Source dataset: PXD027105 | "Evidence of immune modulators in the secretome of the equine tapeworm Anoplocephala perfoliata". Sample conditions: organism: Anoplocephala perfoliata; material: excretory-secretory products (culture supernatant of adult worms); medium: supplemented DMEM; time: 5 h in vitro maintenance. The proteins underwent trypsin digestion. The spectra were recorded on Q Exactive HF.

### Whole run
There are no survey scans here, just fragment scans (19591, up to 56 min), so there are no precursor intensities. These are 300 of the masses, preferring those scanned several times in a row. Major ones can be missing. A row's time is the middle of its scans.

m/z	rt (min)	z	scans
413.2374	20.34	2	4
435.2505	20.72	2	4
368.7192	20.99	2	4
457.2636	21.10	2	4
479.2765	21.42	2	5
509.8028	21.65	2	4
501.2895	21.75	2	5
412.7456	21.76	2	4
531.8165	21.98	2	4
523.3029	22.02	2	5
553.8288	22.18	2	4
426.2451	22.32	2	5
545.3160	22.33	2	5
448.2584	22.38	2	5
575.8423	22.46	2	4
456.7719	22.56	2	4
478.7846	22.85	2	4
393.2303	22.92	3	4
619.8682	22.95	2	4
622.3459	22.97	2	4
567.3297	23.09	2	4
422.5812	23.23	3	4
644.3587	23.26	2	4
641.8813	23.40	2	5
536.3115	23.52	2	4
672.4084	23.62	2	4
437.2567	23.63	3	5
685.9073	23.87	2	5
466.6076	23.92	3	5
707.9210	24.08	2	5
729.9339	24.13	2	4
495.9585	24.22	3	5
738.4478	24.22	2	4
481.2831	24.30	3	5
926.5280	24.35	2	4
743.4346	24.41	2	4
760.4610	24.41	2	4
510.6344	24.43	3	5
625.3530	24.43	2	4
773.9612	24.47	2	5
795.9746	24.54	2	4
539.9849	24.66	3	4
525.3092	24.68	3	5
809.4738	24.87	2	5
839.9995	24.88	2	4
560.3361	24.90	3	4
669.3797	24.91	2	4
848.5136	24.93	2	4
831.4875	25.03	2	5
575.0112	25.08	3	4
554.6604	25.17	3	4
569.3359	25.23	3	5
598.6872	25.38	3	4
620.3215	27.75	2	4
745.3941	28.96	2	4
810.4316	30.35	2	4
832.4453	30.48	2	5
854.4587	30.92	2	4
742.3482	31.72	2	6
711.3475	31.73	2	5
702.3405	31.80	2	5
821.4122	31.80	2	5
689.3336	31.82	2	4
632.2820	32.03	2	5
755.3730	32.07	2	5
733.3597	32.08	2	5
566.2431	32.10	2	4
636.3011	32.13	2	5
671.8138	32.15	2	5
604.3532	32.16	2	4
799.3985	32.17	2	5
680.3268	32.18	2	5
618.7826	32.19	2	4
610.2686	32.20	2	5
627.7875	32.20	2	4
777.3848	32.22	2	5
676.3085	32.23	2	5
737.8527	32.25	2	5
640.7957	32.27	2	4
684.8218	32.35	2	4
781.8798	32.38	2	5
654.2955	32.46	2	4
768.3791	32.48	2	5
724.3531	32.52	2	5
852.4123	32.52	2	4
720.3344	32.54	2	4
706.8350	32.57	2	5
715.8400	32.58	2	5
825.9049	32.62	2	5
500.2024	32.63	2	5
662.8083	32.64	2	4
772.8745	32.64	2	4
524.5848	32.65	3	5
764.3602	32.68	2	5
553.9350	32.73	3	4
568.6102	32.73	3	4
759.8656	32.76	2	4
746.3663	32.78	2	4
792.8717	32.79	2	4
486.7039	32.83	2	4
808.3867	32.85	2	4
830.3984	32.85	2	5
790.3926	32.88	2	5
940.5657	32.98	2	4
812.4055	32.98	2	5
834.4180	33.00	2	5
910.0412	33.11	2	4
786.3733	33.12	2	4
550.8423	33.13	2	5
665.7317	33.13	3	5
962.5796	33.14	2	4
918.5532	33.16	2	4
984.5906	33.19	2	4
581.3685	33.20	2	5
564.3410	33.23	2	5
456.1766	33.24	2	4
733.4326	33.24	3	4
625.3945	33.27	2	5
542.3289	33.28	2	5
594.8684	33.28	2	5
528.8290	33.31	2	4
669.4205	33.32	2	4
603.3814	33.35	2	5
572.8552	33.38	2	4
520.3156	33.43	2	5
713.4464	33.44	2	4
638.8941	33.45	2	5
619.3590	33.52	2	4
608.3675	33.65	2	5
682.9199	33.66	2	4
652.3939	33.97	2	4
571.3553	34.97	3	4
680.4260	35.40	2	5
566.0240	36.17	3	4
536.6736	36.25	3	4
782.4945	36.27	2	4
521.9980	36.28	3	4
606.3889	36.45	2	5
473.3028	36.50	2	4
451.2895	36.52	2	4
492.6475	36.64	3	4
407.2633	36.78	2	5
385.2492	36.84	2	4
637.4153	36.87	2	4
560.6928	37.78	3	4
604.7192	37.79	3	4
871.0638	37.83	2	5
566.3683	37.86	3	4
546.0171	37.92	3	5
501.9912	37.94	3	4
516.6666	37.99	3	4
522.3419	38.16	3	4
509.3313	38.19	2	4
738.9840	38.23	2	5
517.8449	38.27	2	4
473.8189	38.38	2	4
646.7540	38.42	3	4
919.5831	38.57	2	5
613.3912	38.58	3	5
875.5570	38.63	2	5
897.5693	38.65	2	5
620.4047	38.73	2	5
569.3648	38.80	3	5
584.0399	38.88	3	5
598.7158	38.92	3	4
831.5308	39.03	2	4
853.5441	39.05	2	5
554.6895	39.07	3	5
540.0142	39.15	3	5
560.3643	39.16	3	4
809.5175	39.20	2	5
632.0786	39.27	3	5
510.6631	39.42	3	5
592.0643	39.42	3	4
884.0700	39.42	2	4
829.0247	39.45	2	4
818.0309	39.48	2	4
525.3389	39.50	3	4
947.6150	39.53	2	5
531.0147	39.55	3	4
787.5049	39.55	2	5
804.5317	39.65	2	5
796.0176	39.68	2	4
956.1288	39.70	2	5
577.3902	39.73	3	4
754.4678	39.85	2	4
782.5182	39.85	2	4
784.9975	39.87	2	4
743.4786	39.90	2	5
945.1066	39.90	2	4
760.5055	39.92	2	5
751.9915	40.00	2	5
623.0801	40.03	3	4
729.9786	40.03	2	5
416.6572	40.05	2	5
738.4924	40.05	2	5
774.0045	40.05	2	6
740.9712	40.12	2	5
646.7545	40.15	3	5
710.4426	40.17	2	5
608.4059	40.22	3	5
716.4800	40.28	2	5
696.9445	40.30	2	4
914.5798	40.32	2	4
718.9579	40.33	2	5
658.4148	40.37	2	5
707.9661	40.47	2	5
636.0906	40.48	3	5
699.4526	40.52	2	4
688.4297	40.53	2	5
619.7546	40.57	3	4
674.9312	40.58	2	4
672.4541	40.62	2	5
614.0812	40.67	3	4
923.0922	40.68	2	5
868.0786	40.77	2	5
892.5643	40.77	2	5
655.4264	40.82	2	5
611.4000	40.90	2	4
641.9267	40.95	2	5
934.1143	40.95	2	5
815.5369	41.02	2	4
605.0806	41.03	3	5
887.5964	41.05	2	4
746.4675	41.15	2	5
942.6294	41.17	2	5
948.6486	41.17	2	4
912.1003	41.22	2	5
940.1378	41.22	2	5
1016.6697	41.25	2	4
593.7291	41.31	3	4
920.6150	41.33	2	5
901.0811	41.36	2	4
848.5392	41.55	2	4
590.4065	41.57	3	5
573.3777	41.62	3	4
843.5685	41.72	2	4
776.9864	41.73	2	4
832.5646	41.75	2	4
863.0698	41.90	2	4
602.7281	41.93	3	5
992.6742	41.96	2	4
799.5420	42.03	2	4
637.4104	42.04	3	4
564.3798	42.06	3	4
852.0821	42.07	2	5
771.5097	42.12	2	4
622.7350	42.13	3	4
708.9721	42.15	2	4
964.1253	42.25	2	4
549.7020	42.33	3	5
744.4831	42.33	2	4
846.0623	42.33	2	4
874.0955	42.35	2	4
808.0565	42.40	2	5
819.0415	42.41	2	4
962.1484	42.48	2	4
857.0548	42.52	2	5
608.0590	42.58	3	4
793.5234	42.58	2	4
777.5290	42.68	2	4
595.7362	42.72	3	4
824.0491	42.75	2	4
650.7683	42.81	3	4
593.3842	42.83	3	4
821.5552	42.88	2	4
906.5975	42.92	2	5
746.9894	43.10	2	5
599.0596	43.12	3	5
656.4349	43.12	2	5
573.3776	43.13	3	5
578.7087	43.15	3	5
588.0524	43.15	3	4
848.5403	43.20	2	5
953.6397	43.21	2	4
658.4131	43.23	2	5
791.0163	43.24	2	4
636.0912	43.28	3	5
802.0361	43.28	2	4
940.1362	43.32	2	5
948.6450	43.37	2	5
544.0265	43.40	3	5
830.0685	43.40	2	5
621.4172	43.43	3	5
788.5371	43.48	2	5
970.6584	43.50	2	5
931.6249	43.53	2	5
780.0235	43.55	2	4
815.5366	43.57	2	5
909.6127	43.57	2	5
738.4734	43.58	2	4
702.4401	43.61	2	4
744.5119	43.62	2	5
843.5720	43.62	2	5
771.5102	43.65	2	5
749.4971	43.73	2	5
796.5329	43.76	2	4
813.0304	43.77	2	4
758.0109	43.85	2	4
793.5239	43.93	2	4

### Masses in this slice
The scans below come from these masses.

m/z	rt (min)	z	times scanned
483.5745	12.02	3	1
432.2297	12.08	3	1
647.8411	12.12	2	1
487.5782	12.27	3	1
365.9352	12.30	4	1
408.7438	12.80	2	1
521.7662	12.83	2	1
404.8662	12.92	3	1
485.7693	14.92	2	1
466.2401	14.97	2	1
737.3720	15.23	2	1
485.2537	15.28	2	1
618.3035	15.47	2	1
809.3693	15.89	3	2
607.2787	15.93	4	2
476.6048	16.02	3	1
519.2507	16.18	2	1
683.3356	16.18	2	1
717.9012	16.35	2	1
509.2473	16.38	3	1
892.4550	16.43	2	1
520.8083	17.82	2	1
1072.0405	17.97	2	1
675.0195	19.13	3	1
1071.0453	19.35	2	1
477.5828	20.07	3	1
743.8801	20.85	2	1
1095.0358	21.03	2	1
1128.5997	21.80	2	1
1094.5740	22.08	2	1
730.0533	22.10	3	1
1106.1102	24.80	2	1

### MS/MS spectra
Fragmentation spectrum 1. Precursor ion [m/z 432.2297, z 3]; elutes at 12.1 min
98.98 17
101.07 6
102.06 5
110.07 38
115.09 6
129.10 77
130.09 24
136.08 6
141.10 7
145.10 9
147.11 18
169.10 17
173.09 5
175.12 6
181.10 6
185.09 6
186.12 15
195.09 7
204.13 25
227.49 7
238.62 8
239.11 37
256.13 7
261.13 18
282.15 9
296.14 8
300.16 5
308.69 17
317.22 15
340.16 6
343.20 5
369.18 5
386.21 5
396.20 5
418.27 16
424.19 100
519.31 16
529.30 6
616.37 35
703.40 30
Likeliest peptide: THGQPASPTTIGK 0.99
Identified fragments:
101.07 → imm. Q
110.07 → imm. H
129.10 → y1-H2O
130.09 → y1-NH3
141.10 → internal-PA-CO
147.11 → y1
169.10 → internal-PA
185.09 → internal-SP
186.12 → y2-H2O
195.09 → internal-HG
204.13 → y2
239.11 → b2
256.13 → internal-PAS
261.13 → b5²⁺
282.15 → internal-PTT-H2O
296.14 → b3
300.16 → internal-PTT
308.69 → y6²⁺
317.22 → y3
340.16 → b7²⁺
343.20 → y7-H2O²⁺
396.20 → a4
418.27 → y4
424.19 → b4
519.31 → y5
616.37 → y6
703.40 → y7

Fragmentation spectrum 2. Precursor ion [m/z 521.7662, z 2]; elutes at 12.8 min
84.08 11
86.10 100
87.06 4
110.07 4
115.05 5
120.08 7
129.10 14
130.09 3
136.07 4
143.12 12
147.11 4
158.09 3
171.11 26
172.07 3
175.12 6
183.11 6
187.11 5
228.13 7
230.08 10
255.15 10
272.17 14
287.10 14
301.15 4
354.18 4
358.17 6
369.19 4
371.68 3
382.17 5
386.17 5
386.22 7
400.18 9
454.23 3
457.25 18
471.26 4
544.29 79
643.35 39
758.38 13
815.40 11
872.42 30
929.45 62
Likeliest peptide: IGGGDVSANPR 0.99
Identified fragments:
86.10 → imm. L/I
87.06 → imm. N
115.05 → internal-GG
143.12 → a2
158.09 → y1-NH3
171.11 → b2
172.07 → internal-GGG
175.12 → y1
187.11 → internal-VS
228.13 → b3
230.08 → internal-GGD
255.15 → y2-NH3
272.17 → y2
287.10 → internal-GGGD
369.19 → y3-NH3
382.17 → b5-H2O
386.22 → y3
400.18 → b5
457.25 → y4
544.29 → y5
643.35 → y6
758.38 → y7
815.40 → y8
872.42 → y9
929.45 → y10

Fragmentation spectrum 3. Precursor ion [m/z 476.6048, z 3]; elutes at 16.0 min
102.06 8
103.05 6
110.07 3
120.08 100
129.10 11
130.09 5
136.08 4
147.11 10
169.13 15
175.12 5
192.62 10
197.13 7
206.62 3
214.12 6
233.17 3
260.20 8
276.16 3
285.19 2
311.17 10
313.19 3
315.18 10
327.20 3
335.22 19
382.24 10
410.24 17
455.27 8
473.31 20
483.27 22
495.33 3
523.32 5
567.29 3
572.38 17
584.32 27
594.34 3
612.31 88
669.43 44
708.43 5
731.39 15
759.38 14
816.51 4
Likeliest peptide: RGTPAEFPVGGVIK 0.99
Identified fragments:
102.06 → imm. E
120.08 → imm. F
129.10 → y1-H2O
130.09 → y1-NH3
147.11 → y1
169.13 → internal-PV-CO
197.13 → internal-PV
206.62 → b4²⁺
214.12 → internal-VGG
260.20 → y2
311.17 → internal-PVGG
313.19 → internal-VGGV
315.18 → b3
327.20 → internal-GGVI
335.22 → y7²⁺
410.24 → internal-PVGGV
455.27 → a5
473.31 → y5
483.27 → b5
523.32 → internal-PVGGVI
572.38 → y6
584.32 → a6
612.31 → b6
669.43 → y7
731.39 → a7
759.38 → b7

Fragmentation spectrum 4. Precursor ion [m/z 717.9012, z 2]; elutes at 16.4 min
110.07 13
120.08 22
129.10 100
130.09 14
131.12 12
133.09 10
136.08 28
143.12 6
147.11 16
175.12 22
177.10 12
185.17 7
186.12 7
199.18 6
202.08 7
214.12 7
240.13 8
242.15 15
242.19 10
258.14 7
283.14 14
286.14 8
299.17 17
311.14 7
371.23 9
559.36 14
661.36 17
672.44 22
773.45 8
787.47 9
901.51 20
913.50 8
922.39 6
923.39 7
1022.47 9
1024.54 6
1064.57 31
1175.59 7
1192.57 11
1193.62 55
Likeliest peptide: IKEYNDLGITIR 0.99
Identified fragments:
136.08 → imm. Y
175.12 → y1
242.19 → b2
286.14 → internal-DLG
371.23 → b3
559.36 → y5
661.36 → y11²⁺
672.44 → y6
787.47 → y7
901.51 → y8
1064.57 → y9
1175.59 → y10-H2O
1193.62 → y10

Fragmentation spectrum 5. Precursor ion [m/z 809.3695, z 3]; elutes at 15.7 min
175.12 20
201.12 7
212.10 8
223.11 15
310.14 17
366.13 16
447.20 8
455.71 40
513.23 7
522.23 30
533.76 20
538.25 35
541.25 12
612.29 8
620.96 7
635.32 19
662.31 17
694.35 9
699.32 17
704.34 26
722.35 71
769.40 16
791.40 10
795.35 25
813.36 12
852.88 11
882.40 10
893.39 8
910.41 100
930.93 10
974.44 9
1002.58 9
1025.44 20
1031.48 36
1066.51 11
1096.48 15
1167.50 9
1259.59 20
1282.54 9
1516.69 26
Likeliest peptide: RSYDISPPDLDAADPNSAHNDR 0.99
Identified fragments:
175.12 → y1
201.12 → internal-IS
212.10 → internal-PN
310.14 → internal-PPD
366.13 → internal-SYD
447.20 → y8-NH3²⁺
455.71 → y8²⁺
513.23 → y9²⁺
522.23 → b4
538.25 → internal-PPDLD
541.25 → y4
612.29 → y5
635.32 → b5
694.35 → a6
699.32 → y6
704.34 → b6-H2O
722.35 → b6
795.35 → y7-H2O
813.36 → y7
852.88 → y16²⁺
893.39 → y8-NH3
910.41 → y8
1025.44 → y9
1031.48 → b9
1096.48 → y10
1259.59 → b11
1282.54 → y12
1516.69 → b14

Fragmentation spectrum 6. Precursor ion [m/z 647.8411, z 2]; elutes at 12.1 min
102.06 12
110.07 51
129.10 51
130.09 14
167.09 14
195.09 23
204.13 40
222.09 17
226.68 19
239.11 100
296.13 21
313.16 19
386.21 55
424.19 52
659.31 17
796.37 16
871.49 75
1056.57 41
The same neutral mass as scan 1, at another charge and at about the same time. Shared peaks include that scan's b2, b3, b4 and y2.
Likeliest peptide: THGQPASPTTIGK 0.80; alternatively THGQPATPSTIGK 0.05
Identified fragments under the best match:
110.07 → imm. H
129.10 → y1-H2O
130.09 → y1-NH3
167.09 → internal-HG-CO
195.09 → internal-HG
204.13 → y2
239.11 → b2
296.13 → b3
424.19 → b4
871.49 → y9
1056.57 → y11

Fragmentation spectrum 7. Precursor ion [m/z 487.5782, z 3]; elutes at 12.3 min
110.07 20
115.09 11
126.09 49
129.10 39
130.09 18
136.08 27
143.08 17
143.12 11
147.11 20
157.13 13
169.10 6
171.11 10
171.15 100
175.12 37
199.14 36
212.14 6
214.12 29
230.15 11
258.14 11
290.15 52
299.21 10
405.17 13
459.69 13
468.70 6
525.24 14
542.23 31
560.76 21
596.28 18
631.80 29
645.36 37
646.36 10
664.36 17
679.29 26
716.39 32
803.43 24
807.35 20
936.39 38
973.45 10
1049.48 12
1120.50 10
Likeliest peptide: VVAAAIEQHHDDR 0.99
Identified fragments:
110.07 → imm. H
115.09 → internal-AA-CO
143.08 → internal-AA
143.12 → internal-VA-CO
171.11 → internal-VA
171.15 → a2
175.12 → y1
199.14 → b2
214.12 → internal-AAA
290.15 → y2
405.17 → y3
459.69 → y7-H2O²⁺
468.70 → y7²⁺
525.24 → y8²⁺
542.23 → y4
560.76 → y9²⁺
596.28 → y10²⁺
631.80 → y11²⁺
679.29 → y5
807.35 → y6
936.39 → y7
1049.48 → y8
1120.50 → y9

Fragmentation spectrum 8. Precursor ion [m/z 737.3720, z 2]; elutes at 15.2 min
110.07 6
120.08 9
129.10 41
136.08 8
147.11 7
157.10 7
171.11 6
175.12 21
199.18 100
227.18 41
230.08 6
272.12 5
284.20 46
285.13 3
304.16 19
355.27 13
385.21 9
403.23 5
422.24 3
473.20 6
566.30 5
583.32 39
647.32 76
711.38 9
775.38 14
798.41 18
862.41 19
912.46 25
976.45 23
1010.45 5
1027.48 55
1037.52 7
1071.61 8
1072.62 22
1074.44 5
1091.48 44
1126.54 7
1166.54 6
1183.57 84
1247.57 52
Likeliest peptide: IIGVDNSQPM[Oxidation]VER 0.99
Identified fragments:
129.10 → internal-GV-CO
157.10 → internal-GV
171.11 → internal-IG
175.12 → y1
199.18 → a2
227.18 → b2
230.08 → internal-DN
272.12 → internal-GVD
284.20 → b3
304.16 → y2
385.21 → internal-IGVD
403.23 → y3
583.32 → y5-CH4SO
647.32 → y5
711.38 → y6-CH4SO
775.38 → y6
798.41 → y7-CH4SO
862.41 → y7
912.46 → y8-CH4SO
976.45 → y8
1027.48 → y9-CH4SO
1074.44 → y9-NH3
1091.48 → y9
1183.57 → y11-CH4SO
1247.57 → y11

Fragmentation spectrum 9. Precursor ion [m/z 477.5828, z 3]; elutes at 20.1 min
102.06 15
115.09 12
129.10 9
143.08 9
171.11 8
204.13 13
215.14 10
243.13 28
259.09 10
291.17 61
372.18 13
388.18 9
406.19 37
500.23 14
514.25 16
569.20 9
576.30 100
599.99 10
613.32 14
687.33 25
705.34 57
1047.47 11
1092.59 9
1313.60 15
Likeliest peptide: AAIEEVIEGLDSGK 0.99
Identified fragments:
102.06 → imm. E
115.09 → a2
129.10 → y1-H2O
143.08 → b2
171.11 → internal-GL
204.13 → y2
215.14 → internal-IE-CO
243.13 → internal-IE
259.09 → internal-EE
291.17 → y3
372.18 → internal-IEE
388.18 → y4-H2O
406.19 → y4
514.25 → b5
576.30 → y6
613.32 → b6
687.33 → y7-H2O
705.34 → y7

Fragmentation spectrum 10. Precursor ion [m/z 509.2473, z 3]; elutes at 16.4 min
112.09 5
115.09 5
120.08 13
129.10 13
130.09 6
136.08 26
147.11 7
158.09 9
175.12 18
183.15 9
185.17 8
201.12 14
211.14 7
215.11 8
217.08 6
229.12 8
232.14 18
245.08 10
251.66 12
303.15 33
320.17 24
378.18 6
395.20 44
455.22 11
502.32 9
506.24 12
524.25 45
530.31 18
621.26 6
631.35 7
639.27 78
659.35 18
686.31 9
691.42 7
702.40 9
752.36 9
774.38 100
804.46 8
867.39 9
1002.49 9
Likeliest peptide: YRPLEDLDEYGR 0.99
Identified fragments:
112.09 → imm. R-NH3
136.08 → imm. Y
158.09 → y1-NH3
175.12 → y1
183.15 → internal-PL-CO
201.12 → internal-DL-CO
211.14 → internal-PL
215.11 → y2-NH3
217.08 → internal-ED-CO
229.12 → internal-DL
232.14 → y2
245.08 → internal-ED
303.15 → b2-NH3
320.17 → b2
378.18 → y3-NH3
395.20 → y3
455.22 → internal-PLED
502.32 → a4
506.24 → y4-H2O
524.25 → y4
530.31 → b4
621.26 → y5-H2O
631.35 → a5
639.27 → y5
659.35 → b5
752.36 → y6
774.38 → b6
867.39 → y7
1002.49 → b8

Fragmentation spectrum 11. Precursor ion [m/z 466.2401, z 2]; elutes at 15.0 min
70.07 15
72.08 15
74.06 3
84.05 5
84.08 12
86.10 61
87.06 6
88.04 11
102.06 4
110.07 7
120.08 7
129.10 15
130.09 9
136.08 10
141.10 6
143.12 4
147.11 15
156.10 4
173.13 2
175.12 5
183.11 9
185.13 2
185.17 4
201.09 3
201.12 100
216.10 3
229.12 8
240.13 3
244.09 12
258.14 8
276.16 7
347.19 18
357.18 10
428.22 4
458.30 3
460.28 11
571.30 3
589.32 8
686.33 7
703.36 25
Likeliest peptide: DLNELAEK 0.98
Identified fragments:
84.05 → imm. E-H2O
84.08 → imm. K-NH3
86.10 → imm. L/I
87.06 → imm. N
88.04 → a1
102.06 → imm. E
129.10 → y1-H2O
130.09 → y1-NH3
147.11 → y1
185.13 → internal-LA
201.09 → internal-AE
201.12 → a2
216.10 → internal-NE-CO
229.12 → b2
244.09 → internal-NE
258.14 → y2-H2O
276.16 → y2
347.19 → y3
357.18 → internal-LNE
428.22 → internal-NELA
460.28 → y4
571.30 → y5-H2O
589.32 → y5
686.33 → y6-NH3
703.36 → y6

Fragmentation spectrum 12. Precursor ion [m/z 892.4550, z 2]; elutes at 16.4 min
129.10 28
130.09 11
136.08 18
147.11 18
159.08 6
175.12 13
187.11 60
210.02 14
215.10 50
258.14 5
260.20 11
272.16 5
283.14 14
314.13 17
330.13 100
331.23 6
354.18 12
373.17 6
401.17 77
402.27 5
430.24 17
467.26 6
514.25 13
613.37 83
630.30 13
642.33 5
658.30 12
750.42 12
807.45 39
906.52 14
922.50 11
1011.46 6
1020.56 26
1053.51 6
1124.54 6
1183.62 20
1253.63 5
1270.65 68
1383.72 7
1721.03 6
Likeliest peptide: DVDAISYNVGHPNAALK 0.99
Identified fragments:
129.10 → y1-H2O
130.09 → y1-NH3
136.08 → imm. Y
147.11 → y1
187.11 → a2
215.10 → b2
260.20 → y2
272.16 → internal-AIS
283.14 → internal-PNA
330.13 → b3
331.23 → y3
354.18 → internal-PNAA
373.17 → a4
401.17 → b4
402.27 → y4
467.26 → internal-PNAAL
514.25 → b5
613.37 → y6
750.42 → y7
807.45 → y8
906.52 → y9
1020.56 → y10
1183.62 → y11
1253.63 → y12-NH3
1270.65 → y12

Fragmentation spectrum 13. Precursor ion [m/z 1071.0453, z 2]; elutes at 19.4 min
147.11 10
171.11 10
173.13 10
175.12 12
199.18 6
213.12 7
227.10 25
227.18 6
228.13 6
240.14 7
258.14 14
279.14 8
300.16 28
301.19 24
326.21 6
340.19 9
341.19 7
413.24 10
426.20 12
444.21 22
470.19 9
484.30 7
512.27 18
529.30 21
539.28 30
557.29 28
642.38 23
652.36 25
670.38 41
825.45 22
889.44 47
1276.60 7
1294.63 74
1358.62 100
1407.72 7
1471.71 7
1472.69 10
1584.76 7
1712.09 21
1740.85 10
Likeliest peptide: SGIGEILIPENEPGSSIM[Oxidation]PGK 0.90
Identified fragments:
147.11 → y1
171.11 → internal-GI
199.18 → internal-IL-CO
227.10 → internal-PE
227.18 → internal-IL
228.13 → internal-GIG
240.14 → b3-H2O
258.14 → b3
300.16 → internal-IGE
301.19 → y3
340.19 → internal-IPE
413.24 → internal-IGEI
426.20 → b5-H2O
444.21 → b5
529.30 → a6
539.28 → b6-H2O
557.29 → b6
642.38 → a7
652.36 → b7-H2O
670.38 → b7
825.45 → y9-CH4SO
889.44 → y9
1294.63 → y13-CH4SO
1358.62 → y13
1407.72 → y14-CH4SO
1471.71 → y14

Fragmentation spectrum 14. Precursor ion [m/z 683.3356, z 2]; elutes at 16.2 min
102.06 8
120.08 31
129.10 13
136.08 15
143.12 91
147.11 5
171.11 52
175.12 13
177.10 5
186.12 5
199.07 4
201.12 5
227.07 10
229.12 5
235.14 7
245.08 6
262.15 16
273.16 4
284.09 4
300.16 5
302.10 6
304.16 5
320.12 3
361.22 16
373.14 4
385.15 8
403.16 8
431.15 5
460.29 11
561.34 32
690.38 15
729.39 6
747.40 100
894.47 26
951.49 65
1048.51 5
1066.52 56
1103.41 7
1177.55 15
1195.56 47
Likeliest peptide: AVEDGFGETVVSR 0.99
Identified fragments:
102.06 → imm. E
120.08 → imm. F
143.12 → a2
171.11 → b2
175.12 → y1
201.12 → internal-TV
227.07 → internal-ED-H2O
229.12 → internal-VE
245.08 → internal-ED
262.15 → y2
284.09 → internal-EDG-H2O
300.16 → b3
302.10 → internal-EDG
320.12 → internal-DGF
361.22 → y3
460.29 → y4
561.34 → y5
690.38 → y6
729.39 → y7-H2O
747.40 → y7
894.47 → y8
951.49 → y9
1048.51 → y10-H2O
1066.52 → y10
1177.55 → y11-H2O
1195.56 → y11

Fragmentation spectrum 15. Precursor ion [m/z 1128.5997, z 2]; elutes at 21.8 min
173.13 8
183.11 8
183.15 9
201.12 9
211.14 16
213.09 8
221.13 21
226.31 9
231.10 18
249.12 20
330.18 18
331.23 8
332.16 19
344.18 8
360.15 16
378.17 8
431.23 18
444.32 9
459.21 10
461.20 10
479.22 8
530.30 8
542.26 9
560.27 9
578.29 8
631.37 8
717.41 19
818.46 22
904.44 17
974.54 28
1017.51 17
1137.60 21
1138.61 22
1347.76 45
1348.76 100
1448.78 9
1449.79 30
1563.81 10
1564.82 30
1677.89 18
Likeliest peptide: VTFTELDTPIYGVTSGEILAK via the M+2 peak 0.99
Identified fragments:
173.13 → a2
183.11 → b2-H2O
201.12 → b2
330.18 → b3-H2O
331.23 → y3
431.23 → b4-H2O
444.32 → y4
530.30 → internal-PIYGV
560.27 → b5-H2O
578.29 → b5
717.41 → y7
818.46 → y8
974.54 → y10
1137.60 → y11
1138.61 → y11 iso1
1347.76 → y13
1448.78 → y14
1449.79 → y14 iso1
1563.81 → y15
1564.82 → y15 iso1

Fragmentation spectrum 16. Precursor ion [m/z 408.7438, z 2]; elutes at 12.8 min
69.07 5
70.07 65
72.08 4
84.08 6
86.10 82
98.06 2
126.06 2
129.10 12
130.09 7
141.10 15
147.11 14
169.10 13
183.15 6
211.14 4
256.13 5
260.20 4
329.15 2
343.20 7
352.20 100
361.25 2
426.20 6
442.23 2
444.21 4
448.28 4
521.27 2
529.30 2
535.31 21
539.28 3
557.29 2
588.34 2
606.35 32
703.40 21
Likeliest peptide: IPASSTLK 0.99
Identified fragments:
70.07 → imm. P
84.08 → imm. K-NH3
86.10 → imm. L/I
129.10 → y1-H2O
130.09 → y1-NH3
141.10 → internal-PA-CO
147.11 → y1
169.10 → internal-PA
183.15 → a2
211.14 → b2
256.13 → internal-PAS
260.20 → y2
343.20 → y7-H2O²⁺
352.20 → y7²⁺
361.25 → y3
444.21 → internal-PASST
448.28 → y4
529.30 → a6
535.31 → y5
539.28 → b6-H2O
557.29 → b6
588.34 → y6-H2O
606.35 → y6
703.40 → y7

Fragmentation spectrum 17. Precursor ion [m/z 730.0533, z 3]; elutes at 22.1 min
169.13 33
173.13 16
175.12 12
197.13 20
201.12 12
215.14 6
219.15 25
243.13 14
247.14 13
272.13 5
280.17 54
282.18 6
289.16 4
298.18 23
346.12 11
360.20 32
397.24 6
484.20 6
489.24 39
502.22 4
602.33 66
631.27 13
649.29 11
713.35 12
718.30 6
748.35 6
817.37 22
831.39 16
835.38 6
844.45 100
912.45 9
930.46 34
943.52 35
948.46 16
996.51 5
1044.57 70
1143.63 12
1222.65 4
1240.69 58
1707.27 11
Likeliest peptide: VFTEDGVSIPVTVIEIEANR 0.99
Identified fragments:
169.13 → internal-PV-CO
173.13 → internal-SI-CO
175.12 → y1
197.13 → internal-PV
201.12 → internal-SI
215.14 → internal-IE-CO
219.15 → a2
243.13 → internal-IE
247.14 → b2
280.17 → internal-SIP-H2O
289.16 → y2
298.18 → internal-SIP
346.12 → internal-TED
360.20 → y3
397.24 → internal-VSIP
489.24 → y4
602.33 → y5
631.27 → b6-H2O
649.29 → b6
713.35 → y6-H2O
748.35 → b7
817.37 → b8-H2O
835.38 → b8
844.45 → y7
930.46 → b9-H2O
943.52 → y8
948.46 → b9
1044.57 → y9
1143.63 → y10
1240.69 → y11

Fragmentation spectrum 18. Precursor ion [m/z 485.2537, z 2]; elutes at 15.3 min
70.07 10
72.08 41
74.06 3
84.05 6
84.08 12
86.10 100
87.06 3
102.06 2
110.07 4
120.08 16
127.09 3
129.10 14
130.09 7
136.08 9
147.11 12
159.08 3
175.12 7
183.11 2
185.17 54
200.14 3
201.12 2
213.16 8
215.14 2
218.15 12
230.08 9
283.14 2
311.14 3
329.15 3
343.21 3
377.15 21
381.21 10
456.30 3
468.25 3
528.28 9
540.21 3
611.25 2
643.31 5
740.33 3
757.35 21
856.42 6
Likeliest peptide: LVNDFYAK 0.99
Identified fragments:
72.08 → imm. V
84.08 → imm. K-NH3
86.10 → imm. L/I
87.06 → imm. N
120.08 → imm. F
129.10 → y1-H2O
130.09 → y1-NH3
136.08 → imm. Y
147.11 → y1
185.17 → a2
200.14 → y2-H2O
201.12 → y2-NH3
213.16 → b2
218.15 → y2
230.08 → internal-ND
283.14 → internal-FY-CO
311.14 → internal-FY
329.15 → internal-VND
377.15 → internal-NDF
381.21 → y3
528.28 → y4
540.21 → internal-NDFY
643.31 → y5
740.33 → y6-NH3
757.35 → y6
856.42 → y7

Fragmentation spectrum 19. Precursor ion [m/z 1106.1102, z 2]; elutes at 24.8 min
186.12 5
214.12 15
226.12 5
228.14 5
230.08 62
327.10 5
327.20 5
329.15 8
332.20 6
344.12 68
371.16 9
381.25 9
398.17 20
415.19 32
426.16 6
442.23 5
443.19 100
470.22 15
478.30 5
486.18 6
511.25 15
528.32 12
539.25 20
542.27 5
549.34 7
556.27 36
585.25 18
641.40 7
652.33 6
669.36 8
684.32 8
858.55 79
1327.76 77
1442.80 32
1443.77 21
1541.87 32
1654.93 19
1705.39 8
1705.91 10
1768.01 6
Likeliest peptide: DNDVIIVDPSDAVPVLAFIAK 0.90
Identified fragments:
230.08 → b2
327.10 → b3-H2O
329.15 → internal-NDV
332.20 → internal-LAF
371.16 → internal-PSDA
381.25 → internal-PVLA
426.16 → b4-H2O
442.23 → internal-NDVI
470.22 → internal-PSDAV
478.30 → y4
539.25 → b5-H2O
549.34 → y5
652.33 → b6-H2O
858.55 → y8
1327.76 → y13
1442.80 → y14
1541.87 → y15
1654.93 → y16
1768.01 → y17

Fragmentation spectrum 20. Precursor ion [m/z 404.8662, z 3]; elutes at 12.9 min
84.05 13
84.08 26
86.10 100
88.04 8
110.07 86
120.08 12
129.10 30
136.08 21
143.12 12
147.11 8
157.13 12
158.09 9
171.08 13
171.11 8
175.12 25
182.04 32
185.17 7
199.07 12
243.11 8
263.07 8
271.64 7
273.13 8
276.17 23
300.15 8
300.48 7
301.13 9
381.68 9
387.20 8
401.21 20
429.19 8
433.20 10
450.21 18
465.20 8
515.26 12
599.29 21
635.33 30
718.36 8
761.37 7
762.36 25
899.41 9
Likeliest peptide: VAIM[Oxidation]M[Oxidation]PHPER 0.99
Identified fragments:
84.05 → imm. E-H2O
86.10 → imm. L/I
110.07 → imm. H
143.12 → a2
158.09 → y1-NH3
171.11 → b2
175.12 → y1
401.21 → y3
433.20 → y7-CH4SO²⁺
465.20 → y7²⁺
635.33 → y5
718.36 → y6-CH4SO

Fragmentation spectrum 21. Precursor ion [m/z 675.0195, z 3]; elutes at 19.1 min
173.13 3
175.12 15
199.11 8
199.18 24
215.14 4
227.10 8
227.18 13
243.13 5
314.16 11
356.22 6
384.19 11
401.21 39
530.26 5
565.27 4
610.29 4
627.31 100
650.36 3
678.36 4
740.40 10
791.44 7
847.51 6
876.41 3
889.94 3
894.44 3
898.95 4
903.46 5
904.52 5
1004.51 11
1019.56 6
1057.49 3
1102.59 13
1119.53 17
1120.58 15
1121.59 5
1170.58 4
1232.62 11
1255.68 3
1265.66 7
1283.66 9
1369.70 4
Likeliest peptide: ILELANHLDTYIPEPQ[Deamidated]R 0.95
Identified fragments:
175.12 → y1
199.11 → internal-PE-CO
199.18 → a2
215.14 → internal-LE-CO
227.10 → internal-PE
227.18 → b2
243.13 → internal-LE
314.16 → y5²⁺
356.22 → b3
384.19 → y3-NH3
401.21 → y3
530.26 → y4
610.29 → y5-NH3
627.31 → y5
740.40 → y6
791.44 → b7
889.94 → y15-H2O²⁺
898.95 → y15²⁺
903.46 → y7
904.52 → b8
1004.51 → y8
1019.56 → b9
1102.59 → b10-H2O
1119.53 → y9
1232.62 → y10
1265.66 → b11-H2O
1283.66 → b11

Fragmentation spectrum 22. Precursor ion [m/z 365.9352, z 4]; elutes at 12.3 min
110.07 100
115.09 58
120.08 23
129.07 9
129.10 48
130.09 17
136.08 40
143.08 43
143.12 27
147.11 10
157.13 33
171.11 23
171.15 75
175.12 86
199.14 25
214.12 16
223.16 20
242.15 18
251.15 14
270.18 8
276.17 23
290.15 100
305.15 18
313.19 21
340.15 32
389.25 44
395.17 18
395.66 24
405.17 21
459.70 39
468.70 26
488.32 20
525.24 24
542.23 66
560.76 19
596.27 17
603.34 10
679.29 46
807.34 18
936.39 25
Same neutral mass as scan 7, at another charge and at about the same time. Shared peaks include that scan's y4, y5, y6, y7, y7²⁺, y8²⁺, y9²⁺ and y10²⁺.
Likeliest peptide: VVAAAIEQHHDDR 0.99
Identified fragments:
110.07 → imm. H
115.09 → internal-AA-CO
143.08 → internal-AA
143.12 → internal-VA-CO
171.11 → internal-VA
171.15 → a2
175.12 → y1
199.14 → b2
214.12 → internal-AAA
242.15 → internal-VAA
270.18 → b3
290.15 → y2
313.19 → internal-VAAA
340.15 → y5²⁺
395.17 → y6-H2O²⁺
395.66 → y6-NH3²⁺
405.17 → y3
459.70 → y7-H2O²⁺
468.70 → y7²⁺
525.24 → y8²⁺
542.23 → y4
560.76 → y9²⁺
596.27 → y10²⁺
679.29 → y5
807.34 → y6
936.39 → y7

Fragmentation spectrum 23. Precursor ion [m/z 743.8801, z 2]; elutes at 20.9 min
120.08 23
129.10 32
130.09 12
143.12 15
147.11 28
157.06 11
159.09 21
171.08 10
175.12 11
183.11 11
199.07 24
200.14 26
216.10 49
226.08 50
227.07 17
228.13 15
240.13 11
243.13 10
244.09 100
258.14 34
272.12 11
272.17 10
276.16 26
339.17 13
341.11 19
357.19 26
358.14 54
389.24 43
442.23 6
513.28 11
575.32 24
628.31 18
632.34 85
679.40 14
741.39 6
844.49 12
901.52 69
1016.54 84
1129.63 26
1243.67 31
Likeliest peptide: NENLDGVIGWIEK 0.99
Identified fragments:
129.10 → y1-H2O
130.09 → y1-NH3
147.11 → y1
159.09 → imm. W
200.14 → internal-NL-CO
216.10 → a2
226.08 → b2-H2O
227.07 → b2-NH3
228.13 → internal-NL
243.13 → internal-IE
244.09 → b2
258.14 → y2-H2O
272.12 → internal-DGV
276.16 → y2
341.11 → b3-NH3
357.19 → internal-IGW
358.14 → b3
389.24 → y3
575.32 → y4
632.34 → y5
844.49 → y7
901.52 → y8
1016.54 → y9
1129.63 → y10
1243.67 → y11

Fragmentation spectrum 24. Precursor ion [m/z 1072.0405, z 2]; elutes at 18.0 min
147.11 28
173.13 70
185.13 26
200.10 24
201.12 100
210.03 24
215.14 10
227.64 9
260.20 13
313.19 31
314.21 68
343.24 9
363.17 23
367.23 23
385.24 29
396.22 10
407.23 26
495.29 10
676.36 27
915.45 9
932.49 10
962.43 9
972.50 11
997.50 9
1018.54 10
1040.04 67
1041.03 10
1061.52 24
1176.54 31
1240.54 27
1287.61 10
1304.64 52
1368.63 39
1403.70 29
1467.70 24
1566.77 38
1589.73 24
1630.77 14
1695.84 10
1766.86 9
Likeliest peptide: TVLAQYVKDEGEQQFM[Oxidation]LK 0.99
Identified fragments:
147.11 → y1
173.13 → a2
185.13 → internal-LA
200.10 → internal-AQ
201.12 → b2
260.20 → y2
313.19 → internal-LAQ
314.21 → b3
343.24 → y3-CH4SO
363.17 → internal-AQY
367.23 → b4-H2O
385.24 → b4
407.23 → y3
495.29 → b5-H2O
676.36 → b6
915.45 → y15²⁺
1018.54 → b9
1040.04 → parent-CH4SO²⁺
1061.52 → y9-CH4SO
1176.54 → y10-CH4SO
1240.54 → y10
1304.64 → y11-CH4SO
1368.63 → y11
1467.70 → y12
1566.77 → y13-CH4SO
1630.77 → y13

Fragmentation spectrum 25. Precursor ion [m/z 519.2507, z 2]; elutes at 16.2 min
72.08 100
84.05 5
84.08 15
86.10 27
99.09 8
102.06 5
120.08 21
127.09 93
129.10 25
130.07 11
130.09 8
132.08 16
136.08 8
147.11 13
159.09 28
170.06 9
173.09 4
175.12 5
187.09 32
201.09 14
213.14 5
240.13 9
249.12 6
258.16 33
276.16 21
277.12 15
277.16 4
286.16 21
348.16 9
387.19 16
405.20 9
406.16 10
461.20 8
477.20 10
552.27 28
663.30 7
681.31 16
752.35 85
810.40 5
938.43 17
Likeliest peptide: VWAEFEEK 0.99
Identified fragments:
72.08 → imm. V
84.05 → imm. E-H2O
84.08 → imm. K-NH3
102.06 → imm. E
120.08 → imm. F
129.10 → y1-H2O
130.09 → y1-NH3
147.11 → y1
159.09 → imm. W
173.09 → internal-AE-CO
201.09 → internal-AE
249.12 → internal-EF-CO
258.16 → a2
276.16 → y2
277.12 → internal-EF
286.16 → b2
348.16 → internal-AEF
387.19 → y3-H2O
405.20 → y3
406.16 → internal-EFE
461.20 → y7-NH3²⁺
477.20 → internal-AEFE
552.27 → y4
663.30 → y5-H2O
681.31 → y5
752.35 → y6
938.43 → y7

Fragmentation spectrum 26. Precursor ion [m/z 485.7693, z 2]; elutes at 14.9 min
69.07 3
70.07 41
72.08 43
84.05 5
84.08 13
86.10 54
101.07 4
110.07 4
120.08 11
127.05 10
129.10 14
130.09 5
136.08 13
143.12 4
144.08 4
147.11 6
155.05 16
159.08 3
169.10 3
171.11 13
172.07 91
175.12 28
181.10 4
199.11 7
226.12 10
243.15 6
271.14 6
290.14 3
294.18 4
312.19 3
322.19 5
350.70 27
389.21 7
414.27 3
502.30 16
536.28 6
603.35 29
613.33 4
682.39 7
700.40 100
Likeliest peptide: GNVPTLVDR 0.99
Identified fragments:
70.07 → imm. P
72.08 → imm. V
86.10 → imm. L/I
144.08 → a2
155.05 → b2-NH3
171.11 → internal-PT-CO
172.07 → b2
175.12 → y1
181.10 → internal-PT-H2O
199.11 → internal-PT
243.15 → a3
271.14 → b3
290.14 → y2
294.18 → internal-PTL-H2O
312.19 → internal-PTL
350.70 → y6²⁺
389.21 → y3
502.30 → y4
603.35 → y5
682.39 → y6-H2O
700.40 → y6

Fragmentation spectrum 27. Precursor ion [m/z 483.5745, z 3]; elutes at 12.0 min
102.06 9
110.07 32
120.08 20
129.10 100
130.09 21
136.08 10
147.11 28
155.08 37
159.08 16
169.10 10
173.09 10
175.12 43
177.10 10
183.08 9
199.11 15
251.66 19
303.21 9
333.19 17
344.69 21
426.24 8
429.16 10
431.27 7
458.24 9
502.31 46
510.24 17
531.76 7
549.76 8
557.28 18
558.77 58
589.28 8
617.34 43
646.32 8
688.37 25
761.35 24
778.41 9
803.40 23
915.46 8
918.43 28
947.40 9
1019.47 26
Likeliest peptide: KGFPTDN[Deamidated]ADAQKR 0.99
Identified fragments:
120.08 → imm. F
169.10 → b2-NH3
175.12 → y1
199.11 → internal-PT
251.66 → y4²⁺
303.21 → y2
333.19 → b3
344.69 → y6²⁺
429.16 → internal-PTDN[Deamidated]
431.27 → y3
502.31 → y4
510.24 → y9²⁺
549.76 → y10-H2O²⁺
558.77 → y10²⁺
617.34 → y5
646.32 → b6
688.37 → y6
761.35 → b7
803.40 → y7
918.43 → y8
947.40 → b9
1019.47 → y9

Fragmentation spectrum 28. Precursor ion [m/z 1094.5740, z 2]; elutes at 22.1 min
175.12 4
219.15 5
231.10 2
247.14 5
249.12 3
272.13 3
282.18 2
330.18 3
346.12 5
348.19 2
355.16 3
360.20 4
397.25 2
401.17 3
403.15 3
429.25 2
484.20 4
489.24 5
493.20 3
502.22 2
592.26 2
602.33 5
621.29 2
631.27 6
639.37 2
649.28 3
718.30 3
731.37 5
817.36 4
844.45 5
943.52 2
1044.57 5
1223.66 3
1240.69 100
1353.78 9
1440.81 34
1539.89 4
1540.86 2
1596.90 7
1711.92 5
The same neutral mass as scan 17, at another charge and at about the same time. Shared peaks include that scan's y1, y3, y4, y5, y7, y8, y9 and y11.
Likeliest peptide: VFTEDGVSIPVTVIEIEANR 0.99
Identified fragments:
175.12 → y1
219.15 → a2
231.10 → internal-TE
247.14 → b2
249.12 → internal-FT
272.13 → internal-DGV
330.18 → b3-H2O
346.12 → internal-TED
348.19 → b3
360.20 → y3
397.25 → internal-VSIP
401.17 → internal-EDGV
403.15 → internal-TEDG
489.24 → y4
493.20 → internal-FTED
592.26 → b5
602.33 → y5
621.29 → a6
631.27 → b6-H2O
639.37 → internal-PVTVIE
649.28 → b6
731.37 → y6
844.45 → y7
943.52 → y8
1044.57 → y9
1223.66 → y11-NH3
1240.69 → y11
1353.78 → y12
1440.81 → y13
1539.89 → y14
1596.90 → y15
1711.92 → y16

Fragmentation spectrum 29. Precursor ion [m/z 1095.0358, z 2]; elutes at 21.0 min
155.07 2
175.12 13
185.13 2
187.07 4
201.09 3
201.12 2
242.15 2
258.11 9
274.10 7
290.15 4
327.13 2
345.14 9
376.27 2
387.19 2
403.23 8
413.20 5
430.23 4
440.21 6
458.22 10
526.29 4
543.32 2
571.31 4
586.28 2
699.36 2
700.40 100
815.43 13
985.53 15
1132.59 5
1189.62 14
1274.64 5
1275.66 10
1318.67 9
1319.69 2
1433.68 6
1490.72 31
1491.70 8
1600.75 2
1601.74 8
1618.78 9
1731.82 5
Likeliest peptide: LSGEALQGDEGFGIDPSILDR 0.99
Identified fragments:
175.12 → y1
185.13 → internal-AL
187.07 → internal-GE
201.09 → internal-EA
201.12 → b2
242.15 → internal-LQ
258.11 → internal-GEA
274.10 → internal-SGE
290.15 → y2
345.14 → internal-SGEA
387.19 → b4
403.23 → y3
413.20 → internal-IDPS
430.23 → a5
440.21 → b5-H2O
458.22 → b5
526.29 → internal-PSILD
571.31 → b6
699.36 → b7
700.40 → y6
815.43 → y7
985.53 → y9
1132.59 → y10
1189.62 → y11
1318.67 → y12
1433.68 → y13
1490.72 → y14
1600.75 → y15-H2O
1601.74 → y15-NH3
1618.78 → y15

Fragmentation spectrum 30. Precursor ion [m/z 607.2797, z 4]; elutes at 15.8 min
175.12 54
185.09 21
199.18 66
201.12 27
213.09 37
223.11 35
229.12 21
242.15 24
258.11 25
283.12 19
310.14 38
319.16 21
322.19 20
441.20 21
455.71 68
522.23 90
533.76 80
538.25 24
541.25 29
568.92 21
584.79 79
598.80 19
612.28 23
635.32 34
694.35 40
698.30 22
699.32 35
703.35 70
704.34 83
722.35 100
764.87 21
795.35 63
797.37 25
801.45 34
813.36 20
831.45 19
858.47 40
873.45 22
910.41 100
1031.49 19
The same neutral mass as scan 5, in a different charge state and at about the same time. The peaks in common include scan 5's b6, y1, y4, y5, y6, y7, y8 and y8²⁺.
Likeliest peptide: RSYDISPPDLDAADPNSAHNDR 0.90
Identified fragments:
175.12 → y1
185.09 → internal-SP
201.12 → internal-IS
213.09 → internal-PD
229.12 → internal-DI
258.11 → internal-DAA
310.14 → internal-PPD
441.20 → internal-PDLD
455.71 → y8²⁺
522.23 → b4
538.25 → internal-PPDLD
541.25 → y4
568.92 → y16³⁺
612.28 → y5
635.32 → b5
694.35 → a6
699.32 → y6
704.34 → b6-H2O
722.35 → b6
795.35 → y7-H2O
813.36 → y7
910.41 → y8

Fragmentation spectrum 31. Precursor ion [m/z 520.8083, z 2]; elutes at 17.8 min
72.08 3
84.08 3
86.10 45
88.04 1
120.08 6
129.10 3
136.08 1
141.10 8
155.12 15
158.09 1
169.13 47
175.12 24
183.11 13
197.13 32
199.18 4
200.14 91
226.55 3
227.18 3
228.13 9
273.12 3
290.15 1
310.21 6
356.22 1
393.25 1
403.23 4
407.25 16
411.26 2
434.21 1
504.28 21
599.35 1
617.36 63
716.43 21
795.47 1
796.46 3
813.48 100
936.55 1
Likeliest peptide: NIPVITLDR 0.99
Identified fragments:
72.08 → imm. V
86.10 → imm. L/I
88.04 → imm. D
158.09 → y1-NH3
169.13 → internal-PV-CO
175.12 → y1
197.13 → internal-PV
200.14 → a2
228.13 → b2
273.12 → y2-NH3
290.15 → y2
310.21 → internal-IPV
403.23 → y3
407.25 → y7²⁺
411.26 → internal-PVIT
504.28 → y4
599.35 → y5-H2O
617.36 → y5
716.43 → y6
795.47 → y7-H2O
796.46 → y7-NH3
813.48 → y7

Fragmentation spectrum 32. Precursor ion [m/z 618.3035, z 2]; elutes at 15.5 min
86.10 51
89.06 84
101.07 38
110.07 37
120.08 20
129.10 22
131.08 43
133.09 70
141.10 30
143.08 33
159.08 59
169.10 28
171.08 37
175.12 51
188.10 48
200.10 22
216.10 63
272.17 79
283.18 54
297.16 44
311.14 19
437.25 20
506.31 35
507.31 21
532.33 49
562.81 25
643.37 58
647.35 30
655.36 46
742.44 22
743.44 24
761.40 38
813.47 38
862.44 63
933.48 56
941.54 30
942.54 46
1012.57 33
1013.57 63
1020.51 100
Likeliest peptide: NTSATNDFIPR 0.99
Identified fragments:
86.10 → imm. L/I
120.08 → imm. F
175.12 → y1
188.10 → a2
216.10 → b2
272.17 → y2
532.33 → y4
647.35 → y5
761.40 → y6
862.44 → y7
933.48 → y8
1020.51 → y9

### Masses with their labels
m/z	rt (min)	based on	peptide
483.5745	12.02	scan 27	KGFPTDN[Deamidated]ADAQKR
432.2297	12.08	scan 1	THGQPASPTTIGK
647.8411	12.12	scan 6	THGQPASPTTIGK (uncertain)
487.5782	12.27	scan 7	VVAAAIEQHHDDR
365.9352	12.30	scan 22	VVAAAIEQHHDDR
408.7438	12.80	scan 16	IPASSTLK
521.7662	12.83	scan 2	IGGGDVSANPR
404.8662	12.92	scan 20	VAIM[Oxidation]M[Oxidation]PHPER
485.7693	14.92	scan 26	GNVPTLVDR
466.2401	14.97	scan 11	DLNELAEK
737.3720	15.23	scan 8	IIGVDNSQPM[Oxidation]VER
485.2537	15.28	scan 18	LVNDFYAK
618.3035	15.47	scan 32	NTSATNDFIPR
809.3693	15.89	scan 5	RSYDISPPDLDAADPNSAHNDR
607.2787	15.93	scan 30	RSYDISPPDLDAADPNSAHNDR
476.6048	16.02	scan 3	RGTPAEFPVGGVIK
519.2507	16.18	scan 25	VWAEFEEK
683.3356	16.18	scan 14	AVEDGFGETVVSR
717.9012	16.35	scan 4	IKEYNDLGITIR
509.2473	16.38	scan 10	YRPLEDLDEYGR
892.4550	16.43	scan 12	DVDAISYNVGHPNAALK
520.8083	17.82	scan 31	NIPVITLDR
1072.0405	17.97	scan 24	TVLAQYVKDEGEQQFM[Oxidation]LK
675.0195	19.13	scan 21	ILELANHLDTYIPEPQ[Deamidated]R
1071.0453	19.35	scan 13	SGIGEILIPENEPGSSIM[Oxidation]PGK
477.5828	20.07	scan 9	AAIEEVIEGLDSGK
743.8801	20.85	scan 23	NENLDGVIGWIEK
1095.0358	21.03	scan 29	LSGEALQGDEGFGIDPSILDR
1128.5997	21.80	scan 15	VTFTELDTPIYGVTSGEILAK via the M+2 peak
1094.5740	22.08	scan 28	VFTEDGVSIPVTVIEIEANR
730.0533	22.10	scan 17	VFTEDGVSIPVTVIEIEANR
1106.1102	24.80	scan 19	DNDVIIVDPSDAVPVLAFIAK